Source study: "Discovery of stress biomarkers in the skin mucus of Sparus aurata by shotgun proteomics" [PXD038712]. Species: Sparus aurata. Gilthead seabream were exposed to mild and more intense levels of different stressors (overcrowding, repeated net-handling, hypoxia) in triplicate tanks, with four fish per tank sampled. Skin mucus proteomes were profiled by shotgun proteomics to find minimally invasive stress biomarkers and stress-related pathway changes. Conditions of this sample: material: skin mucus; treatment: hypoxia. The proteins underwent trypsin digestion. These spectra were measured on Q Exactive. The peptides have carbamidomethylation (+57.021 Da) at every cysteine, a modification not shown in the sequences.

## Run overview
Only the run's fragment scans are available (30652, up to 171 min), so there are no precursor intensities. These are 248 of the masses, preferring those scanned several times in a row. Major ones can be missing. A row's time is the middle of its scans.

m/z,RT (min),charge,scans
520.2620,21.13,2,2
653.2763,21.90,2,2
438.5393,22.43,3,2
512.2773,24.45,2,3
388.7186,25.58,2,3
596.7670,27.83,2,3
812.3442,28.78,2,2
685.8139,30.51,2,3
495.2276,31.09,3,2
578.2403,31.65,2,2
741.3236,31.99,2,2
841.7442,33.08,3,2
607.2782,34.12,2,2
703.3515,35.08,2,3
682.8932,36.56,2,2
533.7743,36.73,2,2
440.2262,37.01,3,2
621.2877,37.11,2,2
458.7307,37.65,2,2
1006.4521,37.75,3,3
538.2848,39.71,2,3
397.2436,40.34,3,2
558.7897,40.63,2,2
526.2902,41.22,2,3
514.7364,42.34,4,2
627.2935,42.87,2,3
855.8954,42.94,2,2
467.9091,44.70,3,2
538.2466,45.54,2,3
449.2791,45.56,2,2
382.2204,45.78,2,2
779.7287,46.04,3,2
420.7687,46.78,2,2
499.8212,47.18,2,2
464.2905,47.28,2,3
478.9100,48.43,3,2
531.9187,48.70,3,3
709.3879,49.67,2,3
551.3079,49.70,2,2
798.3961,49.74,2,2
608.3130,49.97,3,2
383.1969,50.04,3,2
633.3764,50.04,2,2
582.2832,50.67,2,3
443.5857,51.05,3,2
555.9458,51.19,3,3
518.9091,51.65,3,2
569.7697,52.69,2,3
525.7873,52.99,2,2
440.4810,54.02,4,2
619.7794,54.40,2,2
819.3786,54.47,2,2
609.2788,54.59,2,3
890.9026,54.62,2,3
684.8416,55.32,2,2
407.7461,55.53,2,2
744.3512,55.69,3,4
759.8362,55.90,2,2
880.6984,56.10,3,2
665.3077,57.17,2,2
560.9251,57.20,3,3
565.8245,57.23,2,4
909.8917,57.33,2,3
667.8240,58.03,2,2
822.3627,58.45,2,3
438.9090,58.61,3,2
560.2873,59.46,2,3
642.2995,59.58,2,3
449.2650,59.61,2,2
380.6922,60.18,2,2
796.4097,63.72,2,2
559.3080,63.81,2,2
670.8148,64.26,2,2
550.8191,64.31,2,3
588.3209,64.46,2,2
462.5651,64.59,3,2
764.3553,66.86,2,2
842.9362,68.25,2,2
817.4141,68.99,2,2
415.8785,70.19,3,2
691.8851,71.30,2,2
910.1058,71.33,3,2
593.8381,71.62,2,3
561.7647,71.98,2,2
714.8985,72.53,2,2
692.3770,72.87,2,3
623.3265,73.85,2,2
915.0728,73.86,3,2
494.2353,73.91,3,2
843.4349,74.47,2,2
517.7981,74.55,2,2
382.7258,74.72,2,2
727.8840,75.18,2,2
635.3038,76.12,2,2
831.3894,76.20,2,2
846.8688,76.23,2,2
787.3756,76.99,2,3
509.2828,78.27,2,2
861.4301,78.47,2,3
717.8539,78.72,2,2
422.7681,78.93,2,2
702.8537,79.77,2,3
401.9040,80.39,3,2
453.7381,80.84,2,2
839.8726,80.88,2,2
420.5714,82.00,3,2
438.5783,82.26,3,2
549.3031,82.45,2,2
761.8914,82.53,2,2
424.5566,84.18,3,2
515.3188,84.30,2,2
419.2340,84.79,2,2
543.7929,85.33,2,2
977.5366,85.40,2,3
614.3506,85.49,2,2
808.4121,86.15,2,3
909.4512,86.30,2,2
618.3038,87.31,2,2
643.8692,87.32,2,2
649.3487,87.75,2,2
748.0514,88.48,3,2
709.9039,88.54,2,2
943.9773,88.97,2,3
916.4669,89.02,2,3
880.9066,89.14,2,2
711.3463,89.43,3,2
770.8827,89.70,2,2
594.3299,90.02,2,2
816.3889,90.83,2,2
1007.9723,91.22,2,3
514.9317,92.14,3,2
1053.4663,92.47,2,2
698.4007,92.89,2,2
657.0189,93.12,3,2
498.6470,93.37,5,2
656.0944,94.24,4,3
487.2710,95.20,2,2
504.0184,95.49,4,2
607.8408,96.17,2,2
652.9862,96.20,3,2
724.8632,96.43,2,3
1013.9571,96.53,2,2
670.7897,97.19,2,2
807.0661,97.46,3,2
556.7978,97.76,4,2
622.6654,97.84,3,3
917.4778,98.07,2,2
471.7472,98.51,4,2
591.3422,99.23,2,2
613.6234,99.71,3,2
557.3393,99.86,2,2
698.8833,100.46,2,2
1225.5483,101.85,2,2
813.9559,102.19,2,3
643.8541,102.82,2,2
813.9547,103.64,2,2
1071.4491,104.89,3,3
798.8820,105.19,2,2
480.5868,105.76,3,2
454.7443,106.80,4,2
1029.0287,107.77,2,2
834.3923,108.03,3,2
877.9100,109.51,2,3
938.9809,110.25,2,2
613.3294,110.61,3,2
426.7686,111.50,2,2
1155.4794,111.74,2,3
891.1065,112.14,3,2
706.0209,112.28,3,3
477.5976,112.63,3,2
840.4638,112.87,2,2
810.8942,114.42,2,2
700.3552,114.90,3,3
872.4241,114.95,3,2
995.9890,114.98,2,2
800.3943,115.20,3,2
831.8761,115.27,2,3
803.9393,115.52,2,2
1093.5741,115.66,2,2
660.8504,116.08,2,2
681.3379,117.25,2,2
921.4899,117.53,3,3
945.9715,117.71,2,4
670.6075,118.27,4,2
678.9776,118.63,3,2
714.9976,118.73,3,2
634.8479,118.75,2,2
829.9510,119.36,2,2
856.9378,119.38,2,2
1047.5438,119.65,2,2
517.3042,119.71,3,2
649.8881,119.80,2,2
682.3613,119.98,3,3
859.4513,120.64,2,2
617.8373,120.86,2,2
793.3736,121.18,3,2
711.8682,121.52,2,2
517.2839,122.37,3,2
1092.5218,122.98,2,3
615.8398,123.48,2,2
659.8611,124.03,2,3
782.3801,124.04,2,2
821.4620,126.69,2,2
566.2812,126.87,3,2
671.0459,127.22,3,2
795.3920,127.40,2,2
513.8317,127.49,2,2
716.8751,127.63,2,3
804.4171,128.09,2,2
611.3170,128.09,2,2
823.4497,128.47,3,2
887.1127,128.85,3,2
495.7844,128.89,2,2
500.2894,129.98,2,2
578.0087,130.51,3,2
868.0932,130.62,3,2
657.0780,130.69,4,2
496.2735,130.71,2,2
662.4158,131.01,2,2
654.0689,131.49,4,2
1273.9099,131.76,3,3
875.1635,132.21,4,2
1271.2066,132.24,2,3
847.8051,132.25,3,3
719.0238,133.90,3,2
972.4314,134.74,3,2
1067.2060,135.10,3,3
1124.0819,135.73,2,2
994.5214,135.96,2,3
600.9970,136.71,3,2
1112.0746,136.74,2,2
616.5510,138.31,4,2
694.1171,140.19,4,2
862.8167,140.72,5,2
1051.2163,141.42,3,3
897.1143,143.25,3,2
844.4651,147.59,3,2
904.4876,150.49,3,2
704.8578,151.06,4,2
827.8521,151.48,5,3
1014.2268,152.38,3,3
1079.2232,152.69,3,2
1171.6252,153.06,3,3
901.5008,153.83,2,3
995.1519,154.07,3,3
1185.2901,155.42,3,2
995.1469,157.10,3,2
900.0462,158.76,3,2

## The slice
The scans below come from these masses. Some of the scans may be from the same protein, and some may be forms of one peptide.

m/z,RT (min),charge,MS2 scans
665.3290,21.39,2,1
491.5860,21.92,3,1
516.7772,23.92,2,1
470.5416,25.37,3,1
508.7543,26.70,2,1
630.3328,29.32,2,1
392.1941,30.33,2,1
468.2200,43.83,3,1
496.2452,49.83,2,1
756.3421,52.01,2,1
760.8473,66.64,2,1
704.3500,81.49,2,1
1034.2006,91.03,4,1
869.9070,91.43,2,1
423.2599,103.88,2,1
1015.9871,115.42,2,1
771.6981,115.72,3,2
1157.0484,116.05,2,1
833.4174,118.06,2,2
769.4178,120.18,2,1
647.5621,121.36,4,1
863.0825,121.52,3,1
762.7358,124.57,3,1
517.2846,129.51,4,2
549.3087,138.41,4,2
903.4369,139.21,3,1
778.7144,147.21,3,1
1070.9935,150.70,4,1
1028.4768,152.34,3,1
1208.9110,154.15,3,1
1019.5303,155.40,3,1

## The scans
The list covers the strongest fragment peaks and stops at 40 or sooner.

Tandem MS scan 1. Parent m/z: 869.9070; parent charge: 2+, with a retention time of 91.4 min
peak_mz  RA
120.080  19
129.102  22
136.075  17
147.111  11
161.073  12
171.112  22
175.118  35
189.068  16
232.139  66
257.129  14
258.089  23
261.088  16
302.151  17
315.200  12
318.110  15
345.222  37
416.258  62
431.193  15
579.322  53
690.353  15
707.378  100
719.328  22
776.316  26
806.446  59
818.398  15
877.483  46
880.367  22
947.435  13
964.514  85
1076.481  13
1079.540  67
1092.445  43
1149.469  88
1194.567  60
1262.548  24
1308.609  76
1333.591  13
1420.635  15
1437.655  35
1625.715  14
Top candidate: IGMENDDSAVQYAIGR
Probability: 99%
Source protein: Cleavage stimulation factor subunit 1 (CSTF1, A0A671X343)
Fragment matches:
- 136.075: Y immonium
- 161.073: int GM-CO
- 171.112: b2
- 175.118: y1
- 189.068: int GM
- 232.139: y2
- 261.088: int ME
- 302.151: b3
- 318.110: int GME
- 345.222: y3
- 416.258: y4
- 431.193: b4
- 579.322: y5
- 690.353: y6-NH3
- 707.378: y6
- 719.328: y13 2+
- 806.446: y7
- 877.483: y8
- 964.514: y9
- 1079.540: y10
- 1194.567: y11
- 1308.609: y12
- 1420.635: y13-NH3
- 1437.655: y13
- 1625.715: y15
Probable co-eluting peptide: STAFAIGPDGLCCQSR (2+, m/z 870.40): y7 880.367, y9 1092.445, y10 1149.469, y11 1262.548, y12 1333.591

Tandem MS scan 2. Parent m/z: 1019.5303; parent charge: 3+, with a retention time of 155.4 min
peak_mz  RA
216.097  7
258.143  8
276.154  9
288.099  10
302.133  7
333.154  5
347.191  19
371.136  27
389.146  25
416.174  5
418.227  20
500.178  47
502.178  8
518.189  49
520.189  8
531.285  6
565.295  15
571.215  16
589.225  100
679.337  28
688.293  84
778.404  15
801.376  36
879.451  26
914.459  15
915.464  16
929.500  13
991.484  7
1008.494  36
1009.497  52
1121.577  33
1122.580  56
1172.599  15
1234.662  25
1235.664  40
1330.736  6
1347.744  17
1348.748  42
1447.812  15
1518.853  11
Top candidate: not identified

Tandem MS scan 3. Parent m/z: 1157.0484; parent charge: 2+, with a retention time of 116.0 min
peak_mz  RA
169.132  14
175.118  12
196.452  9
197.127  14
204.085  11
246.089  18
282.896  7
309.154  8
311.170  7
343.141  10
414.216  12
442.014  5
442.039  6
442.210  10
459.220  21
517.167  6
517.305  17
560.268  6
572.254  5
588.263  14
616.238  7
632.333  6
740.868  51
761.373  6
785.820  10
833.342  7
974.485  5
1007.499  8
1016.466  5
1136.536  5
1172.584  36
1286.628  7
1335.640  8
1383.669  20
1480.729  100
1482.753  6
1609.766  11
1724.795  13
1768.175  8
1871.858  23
Top candidate: MNPVFDEPPNPTNVEDTLQR
Probability: 99%
Source protein: Tropomodulin 2 (TMOD3, A0A671XXZ7)
Fragment matches:
- 169.132: int PV-CO
- 175.118: y1
- 197.127: int PV
- 246.089: b2
- 309.154: int PPN
- 311.170: int NPV
- 343.141: b3
- 414.216: a4
- 442.210: b4
- 459.220: int PVFD
- 517.305: y4
- 572.254: b5-NH3
- 588.263: int PVFDE
- 632.333: y5
- 740.868: y13 2+
- 761.373: y6
- 833.342: b7
- 974.485: y8
- 1172.584: y10
- 1286.628: y11
- 1383.669: y12
- 1480.729: y13
- 1609.766: y14
- 1724.795: y15
- 1871.858: y16

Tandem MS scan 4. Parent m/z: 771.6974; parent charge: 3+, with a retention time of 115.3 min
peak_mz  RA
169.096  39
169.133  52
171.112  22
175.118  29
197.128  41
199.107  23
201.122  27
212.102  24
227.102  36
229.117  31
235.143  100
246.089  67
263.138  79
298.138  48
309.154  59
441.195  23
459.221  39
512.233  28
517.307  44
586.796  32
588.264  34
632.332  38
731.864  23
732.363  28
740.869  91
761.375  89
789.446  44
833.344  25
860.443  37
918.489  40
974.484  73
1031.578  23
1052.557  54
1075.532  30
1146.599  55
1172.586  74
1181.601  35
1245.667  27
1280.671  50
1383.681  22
The same neutral mass as scan 3, in a different charge state. Recurring here: scan 3's y1, y4, y5, y6, y8, y10, y12 and y13 2+.
Top candidate: MNPVFDEPPNPTNVEDTLQR
Probability: 99%
Source protein: Tropomodulin 2 (TMOD3, A0A671XXZ7)
Fragment matches:
- 169.133: int PV-CO
- 171.112: int PT-CO
- 175.118: y1
- 197.128: int PV
- 199.107: int PT
- 201.122: int VE-CO
- 212.102: int NP
- 227.102: int EP
- 229.117: int VE
- 246.089: b2
- 309.154: int PPN
- 459.221: int PVFD
- 517.307: y4
- 586.796: y10 2+
- 588.264: int PVFDE
- 632.332: y5
- 731.864: y13-H2O 2+
- 732.363: y13-NH3 2+
- 740.869: y13 2+
- 761.375: y6
- 833.344: b7
- 860.443: y7
- 974.484: y8
- 1075.532: y9
- 1172.586: y10
- 1383.681: y12

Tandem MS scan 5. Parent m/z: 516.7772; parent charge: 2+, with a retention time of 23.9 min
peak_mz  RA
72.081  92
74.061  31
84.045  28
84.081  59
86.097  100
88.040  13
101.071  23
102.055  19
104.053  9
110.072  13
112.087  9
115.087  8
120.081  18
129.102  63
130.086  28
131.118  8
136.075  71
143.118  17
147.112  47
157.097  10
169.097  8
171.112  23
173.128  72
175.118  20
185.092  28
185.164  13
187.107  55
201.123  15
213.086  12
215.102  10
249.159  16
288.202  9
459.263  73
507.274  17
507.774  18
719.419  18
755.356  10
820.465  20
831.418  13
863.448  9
Top candidate: DPTFRPTAK
Probability: 99%
Source protein: non-specific serine/threonine protein kinase (stk26, A0A671TPV0)
Fragment matches:
- 74.061: T immonium
- 84.081: K-NH3 immonium
- 88.040: a1
- 112.087: R-NH3 immonium
- 120.081: F immonium
- 129.102: y1-H2O
- 130.086: y1-NH3
- 147.112: y1
- 185.092: a2
- 201.123: y2-NH3
- 213.086: b2
- 459.263: y8 2+
- 507.774: precursor-H2O 2+
- 719.419: y6
- 820.465: y7

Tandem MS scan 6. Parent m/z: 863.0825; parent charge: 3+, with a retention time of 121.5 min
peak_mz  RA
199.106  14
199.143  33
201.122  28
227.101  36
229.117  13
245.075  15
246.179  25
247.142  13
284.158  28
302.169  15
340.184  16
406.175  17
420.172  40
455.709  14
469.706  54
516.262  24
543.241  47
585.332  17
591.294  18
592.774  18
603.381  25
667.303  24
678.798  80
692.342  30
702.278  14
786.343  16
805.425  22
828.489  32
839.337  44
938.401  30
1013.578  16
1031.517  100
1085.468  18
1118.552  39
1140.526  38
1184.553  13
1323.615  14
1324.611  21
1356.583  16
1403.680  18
Top candidate: DTSNHFHVFVGDLSPEITTEDVK
Probability: 99%
Source protein: Cytotoxic granule associated RNA binding protein TIA1 (tia1, A0A671XQA6)
Fragment matches:
- 199.106: int PE-CO
- 201.122: int LS
- 227.101: int PE
- 229.117: int DL
- 245.075: int ED
- 246.179: y2
- 247.142: int VF
- 340.184: int PEI
- 420.172: b7 2+
- 469.706: b8 2+
- 516.262: y9 2+
- 543.241: b9 2+
- 591.294: y5
- 592.774: b10 2+
- 678.798: b12 2+
- 692.342: y6
- 702.278: b6
- 805.425: y7
- 839.337: b7
- 938.401: b8
- 1031.517: y9
- 1085.468: b9
- 1118.552: y10
- 1356.583: b12
- 1403.680: y13

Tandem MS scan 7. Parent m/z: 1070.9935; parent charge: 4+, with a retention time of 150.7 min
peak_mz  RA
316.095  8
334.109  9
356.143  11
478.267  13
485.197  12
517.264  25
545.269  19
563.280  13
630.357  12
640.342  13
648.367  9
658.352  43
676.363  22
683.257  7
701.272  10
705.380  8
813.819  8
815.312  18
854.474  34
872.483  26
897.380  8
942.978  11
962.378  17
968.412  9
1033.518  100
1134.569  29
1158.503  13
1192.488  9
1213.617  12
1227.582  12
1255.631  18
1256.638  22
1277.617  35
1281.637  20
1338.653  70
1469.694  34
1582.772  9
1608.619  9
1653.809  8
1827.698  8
Top candidate: FLTGGSIPVPGQSDSENFTQTMDSMAIMGFTPEESLSMLK
Probability: 90%
Source protein: Myosin-10-like (myh14, A0A671X426)
Fragment matches:
- 356.143: int PEE
- 478.267: y4
- 485.197: int PGQSD
- 517.264: y9 2+
- 545.269: b6-H2O
- 563.280: b6
- 648.367: a7
- 658.352: b7-H2O
- 676.363: b7
- 854.474: b9-H2O
- 872.483: b9
- 1033.518: y9
- 1134.569: y10
- 1281.637: y11
- 1338.653: y12
- 1469.694: y13
- 1582.772: y14
- 1653.809: y15

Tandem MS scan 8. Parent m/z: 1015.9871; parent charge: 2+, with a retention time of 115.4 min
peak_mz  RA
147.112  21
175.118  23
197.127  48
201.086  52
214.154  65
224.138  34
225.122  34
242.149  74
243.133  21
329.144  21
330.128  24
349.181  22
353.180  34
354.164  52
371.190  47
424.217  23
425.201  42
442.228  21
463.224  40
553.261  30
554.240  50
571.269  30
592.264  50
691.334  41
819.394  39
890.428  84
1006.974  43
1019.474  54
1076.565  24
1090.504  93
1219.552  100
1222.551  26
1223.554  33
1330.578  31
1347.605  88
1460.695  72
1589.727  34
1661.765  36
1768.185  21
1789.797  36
Top candidate: QLEAELQEAEAQVENSSR
Probability: 99%
Source protein: Myosin-10-like (myh14, A0A671X426)
Fragment matches:
- 175.118: y1
- 201.086: int EA
- 214.154: a2
- 224.138: b2-H2O
- 225.122: b2-NH3
- 242.149: b2
- 243.133: int LE
- 329.144: int QEA
- 330.128: int EAE
- 349.181: y3
- 353.180: b3-H2O
- 354.164: b3-NH3
- 371.190: b3
- 424.217: b4-H2O
- 425.201: b4-NH3
- 442.228: b4
- 463.224: y4
- 553.261: b5-H2O
- 554.240: b5-NH3
- 571.269: b5
- 592.264: y5
- 691.334: y6
- 819.394: y7
- 890.428: y8
- 1006.974: precursor-H2O 2+
- 1019.474: y9
- 1090.504: y10
- 1219.552: y11
- 1330.578: y12-NH3
- 1347.605: y12
- 1460.695: y13
- 1589.727: y14
- 1789.797: y16

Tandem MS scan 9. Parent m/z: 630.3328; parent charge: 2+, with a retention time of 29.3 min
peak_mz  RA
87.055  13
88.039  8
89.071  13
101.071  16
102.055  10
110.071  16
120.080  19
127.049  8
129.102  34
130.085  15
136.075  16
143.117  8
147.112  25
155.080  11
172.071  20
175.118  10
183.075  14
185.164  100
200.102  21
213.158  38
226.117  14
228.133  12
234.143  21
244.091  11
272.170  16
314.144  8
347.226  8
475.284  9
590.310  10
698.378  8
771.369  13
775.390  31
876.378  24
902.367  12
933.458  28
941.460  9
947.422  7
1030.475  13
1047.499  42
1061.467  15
Top candidate: VLNGTGQDQLSK
Probability: 99%
Source protein: non-specific serine/threonine protein kinase (stk26, A0A671TPV0)
Fragment matches:
- 87.055: N immonium
- 88.039: D immonium
- 101.071: Q immonium
- 129.102: y1-H2O
- 130.085: y1-NH3
- 147.112: y1
- 172.071: int NG
- 185.164: a2
- 213.158: b2
- 228.133: int LN
- 234.143: y2
- 244.091: int QD
- 347.226: y3
- 475.284: y4
- 590.310: y5
- 775.390: y7
- 933.458: y9
- 1030.475: y10-NH3
- 1047.499: y10

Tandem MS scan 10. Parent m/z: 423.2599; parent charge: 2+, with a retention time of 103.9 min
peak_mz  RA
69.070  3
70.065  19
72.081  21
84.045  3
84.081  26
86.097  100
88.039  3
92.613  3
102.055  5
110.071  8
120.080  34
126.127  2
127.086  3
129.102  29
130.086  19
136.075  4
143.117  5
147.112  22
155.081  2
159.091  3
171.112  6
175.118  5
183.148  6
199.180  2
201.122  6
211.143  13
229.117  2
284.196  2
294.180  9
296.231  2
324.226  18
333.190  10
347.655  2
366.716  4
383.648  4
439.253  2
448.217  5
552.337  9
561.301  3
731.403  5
Top candidate: LPIIDFK
Probability: 30%
Other contenders: LPLLDFK (confidence 30%)
Leucine and isoleucine cannot be told apart here.
Source protein: PiggyBac transposable element-derived protein domain-containing protein (A0A671TTC3), if the peptide is right
Fragment matches for the first candidate:
- 70.065: P immonium
- 84.081: K-NH3 immonium
- 86.097: L/I immonium
- 88.039: D immonium
- 120.080: F immonium
- 129.102: y1-H2O
- 130.086: y1-NH3
- 147.112: y1
- 183.148: a2
- 201.122: int ID-CO
- 211.143: b2
- 229.117: int ID
- 294.180: y2
- 296.231: a3
- 324.226: b3
- 366.716: y6 2+
- 439.253: int PIID
- 552.337: b5

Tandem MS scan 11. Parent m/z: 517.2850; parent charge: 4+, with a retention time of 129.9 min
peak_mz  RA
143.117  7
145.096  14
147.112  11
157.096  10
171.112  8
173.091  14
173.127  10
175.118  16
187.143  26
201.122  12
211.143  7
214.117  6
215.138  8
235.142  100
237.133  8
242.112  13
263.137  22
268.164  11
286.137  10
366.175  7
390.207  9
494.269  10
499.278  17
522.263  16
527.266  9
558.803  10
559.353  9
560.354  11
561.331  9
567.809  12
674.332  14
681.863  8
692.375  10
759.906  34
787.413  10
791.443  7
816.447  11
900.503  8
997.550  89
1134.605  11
Top candidate: YVATLGVEVHPLIFHTNR
Probability: 99%
Source protein: GTP-binding nuclear protein Ran (RAN, A0A671V8D0)
Fragment matches:
- 143.117: int VA-CO
- 145.096: int AT-CO
- 157.096: int GV
- 171.112: int VA
- 173.091: int AT
- 175.118: y1
- 187.143: int TL-CO
- 211.143: int PL
- 215.138: int TL
- 235.142: a2
- 237.133: int VH
- 263.137: b2
- 286.137: int GVE
- 366.175: int EVH
- 390.207: y3
- 499.278: y8 2+
- 527.266: y4
- 558.803: y9-H2O 2+
- 567.809: y9 2+
- 674.332: y5
- 681.863: y11 2+
- 759.906: y13 2+
- 787.413: y6
- 816.447: y14 2+
- 900.503: y7
- 997.550: y8
- 1134.605: y9

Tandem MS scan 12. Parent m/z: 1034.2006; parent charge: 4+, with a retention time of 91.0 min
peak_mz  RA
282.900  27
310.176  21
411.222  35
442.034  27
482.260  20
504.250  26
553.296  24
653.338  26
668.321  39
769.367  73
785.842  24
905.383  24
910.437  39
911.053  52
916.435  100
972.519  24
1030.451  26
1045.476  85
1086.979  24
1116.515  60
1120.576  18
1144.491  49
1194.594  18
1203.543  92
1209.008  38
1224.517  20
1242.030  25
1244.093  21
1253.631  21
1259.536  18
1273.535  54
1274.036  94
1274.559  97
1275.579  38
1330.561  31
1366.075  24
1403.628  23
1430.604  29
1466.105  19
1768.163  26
Top candidate: VM(+15.99)VAHVQEPLNAENEHDENDEENAEASAEFTDAATYK
Probability: 99%
Source protein: Moesin a (MSN, A0A671WQX7)
Fragment matches:
- 310.176: y2
- 411.222: y3
- 482.260: y4
- 504.250: b9 2+
- 553.296: y5
- 653.338: b6
- 668.321: y6
- 769.367: y7
- 785.842: y15-H2O 2+
- 910.437: b8
- 911.053: b24 3+
- 916.435: y8
- 1045.476: y9
- 1086.979: b19 2+
- 1116.515: y10
- 1120.576: b10
- 1144.491: b20 2+
- 1203.543: y11
- 1209.008: b21 2+
- 1273.535: b22 2+
- 1274.036: b22 2+ M+1
- 1330.561: b23 2+
- 1366.075: b24 2+
- 1403.628: y13
- 1430.604: b25 2+
- 1466.105: b26 2+

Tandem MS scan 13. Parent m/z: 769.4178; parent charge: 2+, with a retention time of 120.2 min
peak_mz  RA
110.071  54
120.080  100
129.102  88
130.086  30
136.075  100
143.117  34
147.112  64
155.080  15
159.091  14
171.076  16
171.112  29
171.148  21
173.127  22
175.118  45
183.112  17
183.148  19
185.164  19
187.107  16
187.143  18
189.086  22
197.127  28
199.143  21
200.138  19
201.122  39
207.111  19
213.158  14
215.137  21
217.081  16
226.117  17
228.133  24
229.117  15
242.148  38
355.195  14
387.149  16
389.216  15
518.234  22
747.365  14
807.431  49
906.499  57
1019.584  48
Top candidate: TSESLLVYQELVR picked at isotope +1
Probability: 90%
Source protein: Serine/threonine-protein kinase TBK1 (TBK1, A0A671WL41)
Fragment matches:
- 136.075: Y immonium
- 171.076: b2-H2O
- 175.118: y1
- 189.086: b2
- 387.149: b4-H2O
- 807.431: y6
- 906.499: y7
- 1019.584: y8

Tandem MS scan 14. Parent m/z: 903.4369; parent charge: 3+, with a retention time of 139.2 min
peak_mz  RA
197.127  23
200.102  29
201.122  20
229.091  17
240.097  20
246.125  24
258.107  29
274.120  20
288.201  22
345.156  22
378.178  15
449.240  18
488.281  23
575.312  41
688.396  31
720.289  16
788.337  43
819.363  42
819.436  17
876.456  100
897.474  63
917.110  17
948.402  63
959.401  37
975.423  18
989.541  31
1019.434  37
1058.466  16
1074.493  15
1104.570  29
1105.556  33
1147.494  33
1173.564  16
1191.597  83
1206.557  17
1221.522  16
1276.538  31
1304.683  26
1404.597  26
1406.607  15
Top candidate: RMESESVEAQEQLSDLGMLSAELR
Probability: 99%
Source protein: Myosin-10-like (myh14, A0A671X426)
Fragment matches:
- 200.102: int AQ
- 201.122: int LS
- 240.097: int QE-H2O
- 258.107: int QE
- 288.201: y2
- 488.281: y4
- 575.312: y5
- 688.396: y6
- 720.289: b6
- 819.363: b7
- 819.436: y7
- 876.456: y8
- 948.402: b8
- 989.541: y9
- 1019.434: b9
- 1104.570: y10
- 1147.494: b10
- 1191.597: y11
- 1276.538: b11
- 1304.683: y12
- 1404.597: b12

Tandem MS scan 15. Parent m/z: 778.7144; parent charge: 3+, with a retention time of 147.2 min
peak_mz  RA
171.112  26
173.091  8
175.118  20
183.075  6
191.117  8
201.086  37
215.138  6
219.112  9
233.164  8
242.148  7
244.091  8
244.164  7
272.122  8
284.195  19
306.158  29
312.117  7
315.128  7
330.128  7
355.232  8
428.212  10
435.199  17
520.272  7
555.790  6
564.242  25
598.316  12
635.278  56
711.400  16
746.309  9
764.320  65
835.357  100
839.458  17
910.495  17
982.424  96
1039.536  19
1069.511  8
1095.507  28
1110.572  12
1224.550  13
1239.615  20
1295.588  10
Top candidate: AVLADQLQAEAELFAEAEEMR
Probability: 99%
Source protein: Myosin-10-like (myh14, A0A671X426)
Fragment matches:
- 171.112: b2
- 173.091: int AE-CO
- 175.118: y1
- 183.075: int AE-H2O
- 191.117: int FA-CO
- 201.086: int AE
- 219.112: int FA
- 242.148: int QL
- 244.091: int DQ
- 272.122: int AEA
- 284.195: b3
- 306.158: y2
- 312.117: int EAE-H2O
- 315.128: int ADQ
- 330.128: int EAE
- 355.232: b4
- 428.212: int LADQ
- 435.199: y3
- 564.242: y4
- 598.316: b6
- 635.278: y5
- 711.400: b7
- 746.309: y6-H2O
- 764.320: y6
- 835.357: y7
- 839.458: b8
- 910.495: b9
- 982.424: y8
- 1039.536: b10
- 1095.507: y9
- 1110.572: b11
- 1224.550: y10
- 1239.615: b12
- 1295.588: y11

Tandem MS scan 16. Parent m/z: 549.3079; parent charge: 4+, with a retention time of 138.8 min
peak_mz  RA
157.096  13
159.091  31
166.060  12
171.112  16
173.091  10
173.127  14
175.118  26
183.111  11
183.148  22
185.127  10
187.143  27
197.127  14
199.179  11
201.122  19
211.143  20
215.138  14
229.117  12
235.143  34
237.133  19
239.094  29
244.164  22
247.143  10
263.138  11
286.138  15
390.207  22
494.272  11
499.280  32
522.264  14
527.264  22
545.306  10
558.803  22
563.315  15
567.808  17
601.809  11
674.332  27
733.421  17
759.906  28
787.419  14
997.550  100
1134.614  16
Relative to scan 11, this peptide measures about 128.09 Da heavier. The peaks in common include scan 11's y4, y5, y6, y8, y8 2+, y9, y9 2+ and y13 2+.
Top candidate: KYVATLGVEVHPLIFHTNR
Probability: 99%
Source protein: GTP-binding nuclear protein Ran (RAN, A0A671V8D0)
Fragment matches:
- 157.096: int GV
- 171.112: int VA
- 173.091: int AT
- 175.118: y1
- 183.148: int PL-CO
- 187.143: int TL-CO
- 197.127: int TL-H2O
- 201.122: int VE-CO
- 211.143: int PL
- 215.138: int TL
- 229.117: int VE
- 235.143: int YV-CO
- 237.133: int VH
- 263.138: int YV
- 286.138: int GVE
- 390.207: y3
- 499.280: y8 2+
- 527.264: y4
- 545.306: b5-H2O
- 558.803: y9-H2O 2+
- 563.315: b5
- 567.808: y9 2+
- 674.332: y5
- 733.421: b7
- 759.906: y13 2+
- 787.419: y6
- 997.550: y8
- 1134.614: y9

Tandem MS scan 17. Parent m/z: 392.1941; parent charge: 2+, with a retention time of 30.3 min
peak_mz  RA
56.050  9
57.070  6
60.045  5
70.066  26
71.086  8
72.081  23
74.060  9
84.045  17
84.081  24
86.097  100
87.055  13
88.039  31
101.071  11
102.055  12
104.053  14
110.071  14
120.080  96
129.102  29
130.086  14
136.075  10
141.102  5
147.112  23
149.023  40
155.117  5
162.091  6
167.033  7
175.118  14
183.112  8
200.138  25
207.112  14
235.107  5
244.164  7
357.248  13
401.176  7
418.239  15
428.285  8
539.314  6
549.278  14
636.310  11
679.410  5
Top candidate: FSMAATR
Probability: 95%
Source protein: Tropomodulin 2 (TMOD3, A0A671XXZ7)
Fragment matches:
- 60.045: S immonium
- 74.060: T immonium
- 104.053: M immonium
- 120.080: F immonium
- 175.118: y1
- 207.112: a2
- 235.107: b2
- 418.239: y4
- 549.278: y5
- 636.310: y6

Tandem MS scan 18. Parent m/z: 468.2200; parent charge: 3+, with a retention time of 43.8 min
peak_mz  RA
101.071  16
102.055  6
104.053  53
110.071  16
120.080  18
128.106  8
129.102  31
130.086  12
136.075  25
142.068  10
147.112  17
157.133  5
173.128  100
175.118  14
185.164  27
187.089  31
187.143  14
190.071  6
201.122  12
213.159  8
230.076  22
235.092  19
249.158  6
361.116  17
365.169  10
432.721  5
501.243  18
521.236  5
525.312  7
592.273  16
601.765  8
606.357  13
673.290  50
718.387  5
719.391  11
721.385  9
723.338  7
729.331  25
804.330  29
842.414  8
Top candidate: TVNDMIHAENMK
Probability: 99%
Source protein: Moesin a (MSN, A0A671WQX7)
Fragment matches:
- 102.055: E immonium
- 104.053: M immonium
- 110.071: H immonium
- 129.102: y1-H2O
- 130.086: y1-NH3
- 147.112: y1
- 173.128: a2
- 201.122: b2
- 361.116: int NDM
- 365.169: y6 2+
- 521.236: y4
- 592.273: y5
- 601.765: y10 2+
- 729.331: y6
- 842.414: y7

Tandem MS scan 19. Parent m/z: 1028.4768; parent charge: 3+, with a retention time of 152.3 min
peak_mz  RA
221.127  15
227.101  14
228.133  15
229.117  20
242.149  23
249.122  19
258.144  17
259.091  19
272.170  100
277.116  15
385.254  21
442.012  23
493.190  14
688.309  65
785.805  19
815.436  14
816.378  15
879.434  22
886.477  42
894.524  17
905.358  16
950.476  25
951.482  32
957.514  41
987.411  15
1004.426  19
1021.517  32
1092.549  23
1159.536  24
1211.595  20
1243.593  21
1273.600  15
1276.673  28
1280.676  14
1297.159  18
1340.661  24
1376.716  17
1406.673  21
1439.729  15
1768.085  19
Top candidate: no peptide assigned

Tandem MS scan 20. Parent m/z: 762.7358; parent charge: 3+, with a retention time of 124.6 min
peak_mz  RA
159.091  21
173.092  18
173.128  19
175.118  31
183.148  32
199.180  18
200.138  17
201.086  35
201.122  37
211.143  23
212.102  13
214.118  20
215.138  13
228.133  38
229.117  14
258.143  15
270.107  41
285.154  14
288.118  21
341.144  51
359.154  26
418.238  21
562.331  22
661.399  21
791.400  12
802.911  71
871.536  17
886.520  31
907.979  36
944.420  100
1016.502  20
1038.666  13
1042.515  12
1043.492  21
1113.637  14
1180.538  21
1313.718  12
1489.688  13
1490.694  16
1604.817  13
Top candidate: AESAIPIPITLHVPCGPDGSVR
Probability: 90%
Source protein: RAB GTPase activating protein 1 like (RABGAP1L, A0A671V5M0)
Fragment matches:
- 173.092: a2
- 175.118: y1
- 183.148: int IP-CO
- 201.086: b2
- 211.143: int IP
- 215.138: int IT
- 270.107: b3-H2O
- 288.118: b3
- 341.144: b4-H2O
- 359.154: b4
- 418.238: y4
- 562.331: int PITLH
- 661.399: int PITLHV
- 802.911: y15 2+
- 907.979: y17 2+
- 944.420: y9
- 1043.492: y10
- 1180.538: y11
- 1604.817: y15

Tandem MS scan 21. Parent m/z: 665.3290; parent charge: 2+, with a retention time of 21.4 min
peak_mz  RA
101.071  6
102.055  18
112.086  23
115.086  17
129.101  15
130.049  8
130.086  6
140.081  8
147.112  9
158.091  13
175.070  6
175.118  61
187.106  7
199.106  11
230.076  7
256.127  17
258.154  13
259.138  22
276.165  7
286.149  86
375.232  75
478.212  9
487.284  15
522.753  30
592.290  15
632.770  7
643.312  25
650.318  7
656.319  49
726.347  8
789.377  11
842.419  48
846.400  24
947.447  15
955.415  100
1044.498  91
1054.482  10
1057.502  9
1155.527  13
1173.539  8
Top candidate: (+42.01)-SRPTGGGANDVTR
Probability: 99%
Source protein: Myosin-10-like (myh14, A0A671X426)
Fragment matches:
- 102.055: a1
- 112.086: R-NH3 immonium
- 130.049: b1
- 158.091: y1-NH3
- 175.118: y1
- 199.106: int PT
- 230.076: int ND
- 256.127: int PTG
- 258.154: a2
- 259.138: y2-NH3
- 276.165: y2
- 286.149: b2
- 375.232: y3
- 478.212: b10 2+
- 522.753: y11 2+
- 592.290: y12-NH3 2+
- 656.319: precursor-H2O 2+
- 726.347: b8
- 789.377: y8
- 846.400: y9
- 947.447: y10
- 955.415: b10
- 1044.498: y11
- 1054.482: b11
- 1155.527: b12

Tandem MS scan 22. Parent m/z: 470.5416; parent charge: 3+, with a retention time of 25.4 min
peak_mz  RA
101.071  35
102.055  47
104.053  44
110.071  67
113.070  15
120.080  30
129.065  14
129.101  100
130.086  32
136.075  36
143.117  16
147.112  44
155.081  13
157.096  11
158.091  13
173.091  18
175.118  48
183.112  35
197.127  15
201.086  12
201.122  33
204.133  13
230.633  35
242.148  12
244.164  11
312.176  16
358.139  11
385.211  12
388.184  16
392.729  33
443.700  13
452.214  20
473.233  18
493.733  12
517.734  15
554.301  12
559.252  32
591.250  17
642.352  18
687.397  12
Top candidate: EVM(+15.99)MQAEDERR
Probability: 99%
Source protein: Myosin-10-like (myh14, A0A671X426)
Fragment matches:
- 101.071: Q immonium
- 102.055: a1
- 104.053: M immonium
- 158.091: y1-NH3
- 175.118: y1
- 201.122: a2
- 230.633: y3 2+
- 358.139: b3-H2O
- 388.184: y6 2+
- 443.700: y7-NH3 2+
- 452.214: y7 2+
- 517.734: y8 2+
- 559.252: y9-CH4SO 2+
- 591.250: y9 2+

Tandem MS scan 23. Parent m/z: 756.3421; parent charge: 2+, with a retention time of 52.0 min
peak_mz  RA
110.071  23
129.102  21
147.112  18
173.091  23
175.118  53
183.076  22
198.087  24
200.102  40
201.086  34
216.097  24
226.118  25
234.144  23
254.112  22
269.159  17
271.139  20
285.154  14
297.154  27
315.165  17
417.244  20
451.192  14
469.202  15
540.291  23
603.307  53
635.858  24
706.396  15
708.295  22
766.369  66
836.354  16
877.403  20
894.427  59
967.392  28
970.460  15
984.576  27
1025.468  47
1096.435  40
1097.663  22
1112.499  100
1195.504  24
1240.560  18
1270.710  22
Top candidate: EAAQSMQYGELER
Probability: 99%
Source protein: Myosin-10-like (myh14, A0A671X426)
Fragment matches:
- 173.091: a2
- 175.118: y1
- 183.076: b2-H2O
- 198.087: int QS-H2O
- 200.102: int AQ
- 201.086: b2
- 216.097: int QS
- 254.112: b3-H2O
- 271.139: int AAQ
- 417.244: y3
- 469.202: b5-H2O
- 603.307: y5
- 766.369: y6
- 877.403: y7-NH3
- 894.427: y7
- 1025.468: y8
- 1112.499: y9
- 1240.560: y10

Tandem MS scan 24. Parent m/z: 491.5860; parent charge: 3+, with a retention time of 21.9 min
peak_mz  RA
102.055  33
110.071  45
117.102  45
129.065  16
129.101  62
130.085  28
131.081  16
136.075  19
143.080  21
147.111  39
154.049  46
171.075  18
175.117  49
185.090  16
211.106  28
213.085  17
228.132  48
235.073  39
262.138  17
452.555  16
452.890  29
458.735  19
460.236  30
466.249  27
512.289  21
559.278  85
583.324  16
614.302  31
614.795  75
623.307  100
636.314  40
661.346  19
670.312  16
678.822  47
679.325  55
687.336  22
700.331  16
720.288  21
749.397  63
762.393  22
Top candidate: VQQGETIEEGARR
Probability: 90%
Source protein: Oxidized purine nucleoside triphosphate hydrolase (NUDT1, A0A671TUG4)
Fragment matches:
- 102.055: E immonium
- 175.117: y1
- 211.106: b2-NH3
- 228.132: b2
- 466.249: y8 2+
- 559.278: y10 2+
- 614.302: y11-H2O 2+
- 614.795: y11-NH3 2+
- 623.307: y11 2+
- 678.822: y12-NH3 2+
- 679.325: y12-NH3 2+ M+1
- 687.336: y12 2+
- 700.331: y6-NH3

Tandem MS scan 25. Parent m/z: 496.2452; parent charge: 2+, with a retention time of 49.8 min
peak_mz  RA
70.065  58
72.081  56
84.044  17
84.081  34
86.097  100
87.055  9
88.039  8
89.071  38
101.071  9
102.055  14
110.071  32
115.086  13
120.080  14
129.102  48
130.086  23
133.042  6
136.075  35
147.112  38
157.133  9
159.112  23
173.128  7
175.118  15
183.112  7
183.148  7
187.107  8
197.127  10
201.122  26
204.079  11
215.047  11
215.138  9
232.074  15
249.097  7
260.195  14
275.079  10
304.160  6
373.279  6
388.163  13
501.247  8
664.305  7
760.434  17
Top candidate: no peptide assigned

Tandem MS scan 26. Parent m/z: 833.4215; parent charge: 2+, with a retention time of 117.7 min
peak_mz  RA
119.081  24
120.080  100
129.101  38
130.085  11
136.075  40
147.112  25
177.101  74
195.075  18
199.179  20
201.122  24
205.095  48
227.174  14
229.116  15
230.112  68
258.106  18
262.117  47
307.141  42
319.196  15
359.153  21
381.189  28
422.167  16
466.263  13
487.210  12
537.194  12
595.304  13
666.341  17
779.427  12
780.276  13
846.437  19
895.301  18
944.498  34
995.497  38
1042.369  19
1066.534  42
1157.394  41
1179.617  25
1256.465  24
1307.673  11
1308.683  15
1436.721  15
Top candidate: TQEQLASELAEFTAK
Probability: 99%
Source protein: a variant or close relative of Moesin a (MSN, A0A671WQX7)
Fragment matches:
- 120.080: F immonium
- 129.101: y1-H2O
- 130.085: y1-NH3
- 147.112: y1
- 201.122: y2-NH3
- 230.112: b2
- 258.106: int QE
- 319.196: y3
- 359.153: b3
- 466.263: y4
- 487.210: b4
- 595.304: y5
- 666.341: y6
- 779.427: y7
- 995.497: y9
- 1066.534: y10
- 1179.617: y11
- 1307.673: y12
- 1308.683: y12 M+1
- 1436.721: y13
Probable co-eluting peptide: GFGFVDFDNEDDCK (2+, m/z 832.83): b2 205.095, b3 262.117, y2 307.141, y3 422.167, y4 537.194, y6 780.276, y7 895.301, y8 1042.369, y9 1157.394, y10 1256.465

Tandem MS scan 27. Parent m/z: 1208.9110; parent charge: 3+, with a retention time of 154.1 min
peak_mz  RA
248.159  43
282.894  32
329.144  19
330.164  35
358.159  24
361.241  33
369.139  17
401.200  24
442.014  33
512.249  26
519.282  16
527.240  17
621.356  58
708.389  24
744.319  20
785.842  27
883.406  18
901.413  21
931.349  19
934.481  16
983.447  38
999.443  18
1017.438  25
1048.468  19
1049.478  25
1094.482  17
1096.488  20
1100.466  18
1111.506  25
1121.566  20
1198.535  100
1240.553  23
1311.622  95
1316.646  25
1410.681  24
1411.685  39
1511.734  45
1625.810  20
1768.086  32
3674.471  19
Top candidate: TIDLEEAEDEIEDIQQEITVLSQCDSPYITK
Probability: 90%
Source protein: non-specific serine/threonine protein kinase (stk26, A0A671TPV0)
Fragment matches:
- 248.159: y2
- 330.164: b3
- 358.159: int DLE
- 361.241: y3
- 621.356: y5
- 708.389: y6
- 883.406: b8-H2O
- 901.413: b8
- 983.447: y8
- 1094.482: y9-NH3
- 1111.506: y9
- 1198.535: y10
- 1240.553: b11-H2O
- 1311.622: y11
- 1410.681: y12
- 1411.685: y12 M+1
- 1511.734: y13

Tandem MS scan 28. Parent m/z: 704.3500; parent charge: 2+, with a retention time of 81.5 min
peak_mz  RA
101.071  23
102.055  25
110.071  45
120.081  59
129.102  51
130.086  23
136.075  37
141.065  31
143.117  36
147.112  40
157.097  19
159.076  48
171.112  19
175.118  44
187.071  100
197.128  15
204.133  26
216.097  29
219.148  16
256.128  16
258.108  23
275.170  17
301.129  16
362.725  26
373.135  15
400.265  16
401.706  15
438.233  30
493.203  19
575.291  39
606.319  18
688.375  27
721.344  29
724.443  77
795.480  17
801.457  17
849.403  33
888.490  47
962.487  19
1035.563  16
Top candidate: GEADFSIIHYAGK
Probability: 99%
Source protein: Myosin-10-like (myh14, A0A671X426)
Fragment matches:
- 102.055: E immonium
- 110.071: H immonium
- 120.081: F immonium
- 129.102: y1-H2O
- 130.086: y1-NH3
- 136.075: Y immonium
- 147.112: y1
- 159.076: a2
- 187.071: b2
- 204.133: y2
- 258.108: b3
- 275.170: y3
- 301.129: int HY
- 373.135: b4
- 438.233: y4
- 575.291: y5
- 688.375: y6
- 801.457: y7
- 888.490: y8
- 1035.563: y9

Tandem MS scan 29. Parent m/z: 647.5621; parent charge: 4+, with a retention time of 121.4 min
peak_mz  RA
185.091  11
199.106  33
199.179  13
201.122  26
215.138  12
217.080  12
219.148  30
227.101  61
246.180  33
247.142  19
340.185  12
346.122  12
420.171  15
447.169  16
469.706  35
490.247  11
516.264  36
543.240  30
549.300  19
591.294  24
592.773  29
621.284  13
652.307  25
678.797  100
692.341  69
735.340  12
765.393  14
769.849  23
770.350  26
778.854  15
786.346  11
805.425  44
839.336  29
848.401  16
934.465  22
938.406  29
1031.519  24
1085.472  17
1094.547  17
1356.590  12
Same neutral mass as scan 6, in a different charge state and at about the same time. Recurring here: scan 6's b12, b12 2+, y2, y5, y6, y7, y9 and y9 2+.
Top candidate: DTSNHFHVFVGDLSPEITTEDVK
Probability: 99%
Source protein: Cytotoxic granule associated RNA binding protein TIA1 (tia1, A0A671XQA6)
Fragment matches:
- 185.091: int SP
- 199.106: int PE-CO
- 201.122: int LS
- 215.138: int IT
- 217.080: b2
- 219.148: int VF-CO
- 227.101: int PE
- 246.180: y2
- 247.142: int VF
- 340.185: int PEI
- 346.122: int TED
- 420.171: b7 2+
- 447.169: int TTED
- 469.706: b8 2+
- 490.247: y4
- 516.264: y9 2+
- 543.240: b9 2+
- 591.294: y5
- 592.773: b10 2+
- 621.284: b11 2+
- 678.797: b12 2+
- 692.341: y6
- 735.340: b13 2+
- 769.849: b14-H2O 2+
- 770.350: b14-H2O 2+ M+1
- 778.854: b14 2+
- 805.425: y7
- 839.336: b7
- 934.465: y8
- 938.406: b8
- 1031.519: y9
- 1085.472: b9
- 1356.590: b12

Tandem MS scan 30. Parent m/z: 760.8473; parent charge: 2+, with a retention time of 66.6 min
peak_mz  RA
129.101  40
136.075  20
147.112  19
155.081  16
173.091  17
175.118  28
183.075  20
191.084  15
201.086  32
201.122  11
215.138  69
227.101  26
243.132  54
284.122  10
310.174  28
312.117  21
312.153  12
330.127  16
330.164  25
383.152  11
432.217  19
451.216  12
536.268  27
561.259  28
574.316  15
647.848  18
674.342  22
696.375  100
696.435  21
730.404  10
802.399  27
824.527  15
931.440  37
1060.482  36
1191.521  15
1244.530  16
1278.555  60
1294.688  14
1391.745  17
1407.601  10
Top candidate: IESMEEQLEQER
Probability: 99%
Source protein: Myosin-10-like (myh14, A0A671X426)
Fragment matches:
- 175.118: y1
- 215.138: a2
- 243.132: b2
- 312.153: b3-H2O
- 330.164: b3
- 432.217: y3
- 561.259: y4
- 674.342: y5
- 802.399: y6
- 931.440: y7
- 1060.482: y8
- 1191.521: y9
- 1278.555: y10
- 1407.601: y11

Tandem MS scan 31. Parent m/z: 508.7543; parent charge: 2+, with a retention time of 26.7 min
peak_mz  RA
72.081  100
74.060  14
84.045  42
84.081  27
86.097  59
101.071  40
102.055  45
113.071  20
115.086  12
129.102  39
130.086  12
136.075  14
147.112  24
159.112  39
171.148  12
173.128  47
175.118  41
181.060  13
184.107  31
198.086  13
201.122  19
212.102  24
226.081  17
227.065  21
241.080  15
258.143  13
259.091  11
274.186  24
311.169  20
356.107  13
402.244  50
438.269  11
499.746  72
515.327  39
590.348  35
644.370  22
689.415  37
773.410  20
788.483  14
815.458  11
Top candidate: QDEEIQVR
Probability: 99%
Source protein: Myosin-10-like (myh14, A0A671X426)
Fragment matches:
- 72.081: V immonium
- 84.045: E-H2O immonium
- 86.097: L/I immonium
- 101.071: a1
- 102.055: E immonium
- 175.118: y1
- 226.081: b2-H2O
- 227.065: b2-NH3
- 241.080: int EE-H2O
- 259.091: int EE
- 274.186: y2
- 356.107: b3-NH3
- 402.244: y3
- 499.746: precursor-H2O 2+
- 515.327: y4
- 644.370: y5
- 773.410: y6

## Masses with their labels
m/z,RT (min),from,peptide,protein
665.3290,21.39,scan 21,(+42.01)-SRPTGGGANDVTR,myh14
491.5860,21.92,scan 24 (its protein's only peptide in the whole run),VQQGETIEEGARR,NUDT1 (rests on one peptide)
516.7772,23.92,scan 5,DPTFRPTAK,stk26
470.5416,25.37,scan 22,EVM(+15.99)MQAEDERR,myh14
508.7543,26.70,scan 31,QDEEIQVR,myh14
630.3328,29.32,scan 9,VLNGTGQDQLSK,stk26
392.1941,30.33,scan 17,FSMAATR,TMOD3
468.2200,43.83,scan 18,TVNDMIHAENMK,MSN
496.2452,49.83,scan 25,unknown,-
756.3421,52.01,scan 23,EAAQSMQYGELER,myh14
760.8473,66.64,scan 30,IESMEEQLEQER,myh14
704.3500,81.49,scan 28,GEADFSIIHYAGK,myh14
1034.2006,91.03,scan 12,VM(+15.99)VAHVQEPLNAENEHDENDEENAEASAEFTDAATYK,MSN
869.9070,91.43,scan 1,IGMENDDSAVQYAIGR,CSTF1
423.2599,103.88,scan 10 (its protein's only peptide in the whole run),LPIIDFK (only a guess),"PiggyBac transposable element-derived protein domain-containing protein (A0A671TTC3), if the peptide is right (rests on one peptide)"
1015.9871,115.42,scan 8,QLEAELQEAEAQVENSSR,myh14
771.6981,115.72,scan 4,MNPVFDEPPNPTNVEDTLQR,TMOD3
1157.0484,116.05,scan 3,MNPVFDEPPNPTNVEDTLQR,TMOD3
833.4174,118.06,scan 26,TQEQLASELAEFTAK,a variant or close relative of MSN
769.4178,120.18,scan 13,TSESLLVYQELVR picked at isotope +1,TBK1
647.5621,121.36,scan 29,DTSNHFHVFVGDLSPEITTEDVK,tia1
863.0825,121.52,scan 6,DTSNHFHVFVGDLSPEITTEDVK,tia1
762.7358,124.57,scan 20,AESAIPIPITLHVPCGPDGSVR,RABGAP1L
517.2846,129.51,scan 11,YVATLGVEVHPLIFHTNR,RAN
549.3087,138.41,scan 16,KYVATLGVEVHPLIFHTNR,RAN
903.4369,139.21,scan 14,RMESESVEAQEQLSDLGMLSAELR,myh14
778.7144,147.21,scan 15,AVLADQLQAEAELFAEAEEMR,myh14
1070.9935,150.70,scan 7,FLTGGSIPVPGQSDSENFTQTMDSMAIMGFTPEESLSMLK,myh14
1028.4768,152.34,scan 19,unknown,-
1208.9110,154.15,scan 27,TIDLEEAEDEIEDIQQEITVLSQCDSPYITK,stk26
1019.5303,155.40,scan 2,unknown,-

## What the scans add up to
- Scans 3, 4 and 17: 2 peptides of Tropomodulin 2 (TMOD3, A0A671XXZ7). These scans cover residues 168-187 and 227-233 of its 439 residues.
- Scans 5, 9 and 27: 3 peptides of non-specific serine/threonine protein kinase (stk26, A0A671TPV0). These scans cover residues 47-77, 251-259 and 330-341 of its 403 residues.
- Scans 7, 8, 14, 15, 21, 22, 23, 28, 30 and 31: 10 peptides of Myosin-10-like (myh14, A0A671X426). These scans cover residues 2-14, 221-233, 326-365, 588-600, 894-901, 934-954, 1103-1126, 1665-1682, 1867-1878 and 1897-1907 of its 2039 residues.
- Scans 11 and 16: 2 peptides of GTP-binding nuclear protein Ran (RAN, A0A671V8D0). These scans cover residues 38-56 of its 232 residues.
- Scans 12, 18 and 26: 3 peptides of Moesin a (MSN, A0A671WQX7) or of its close relatives.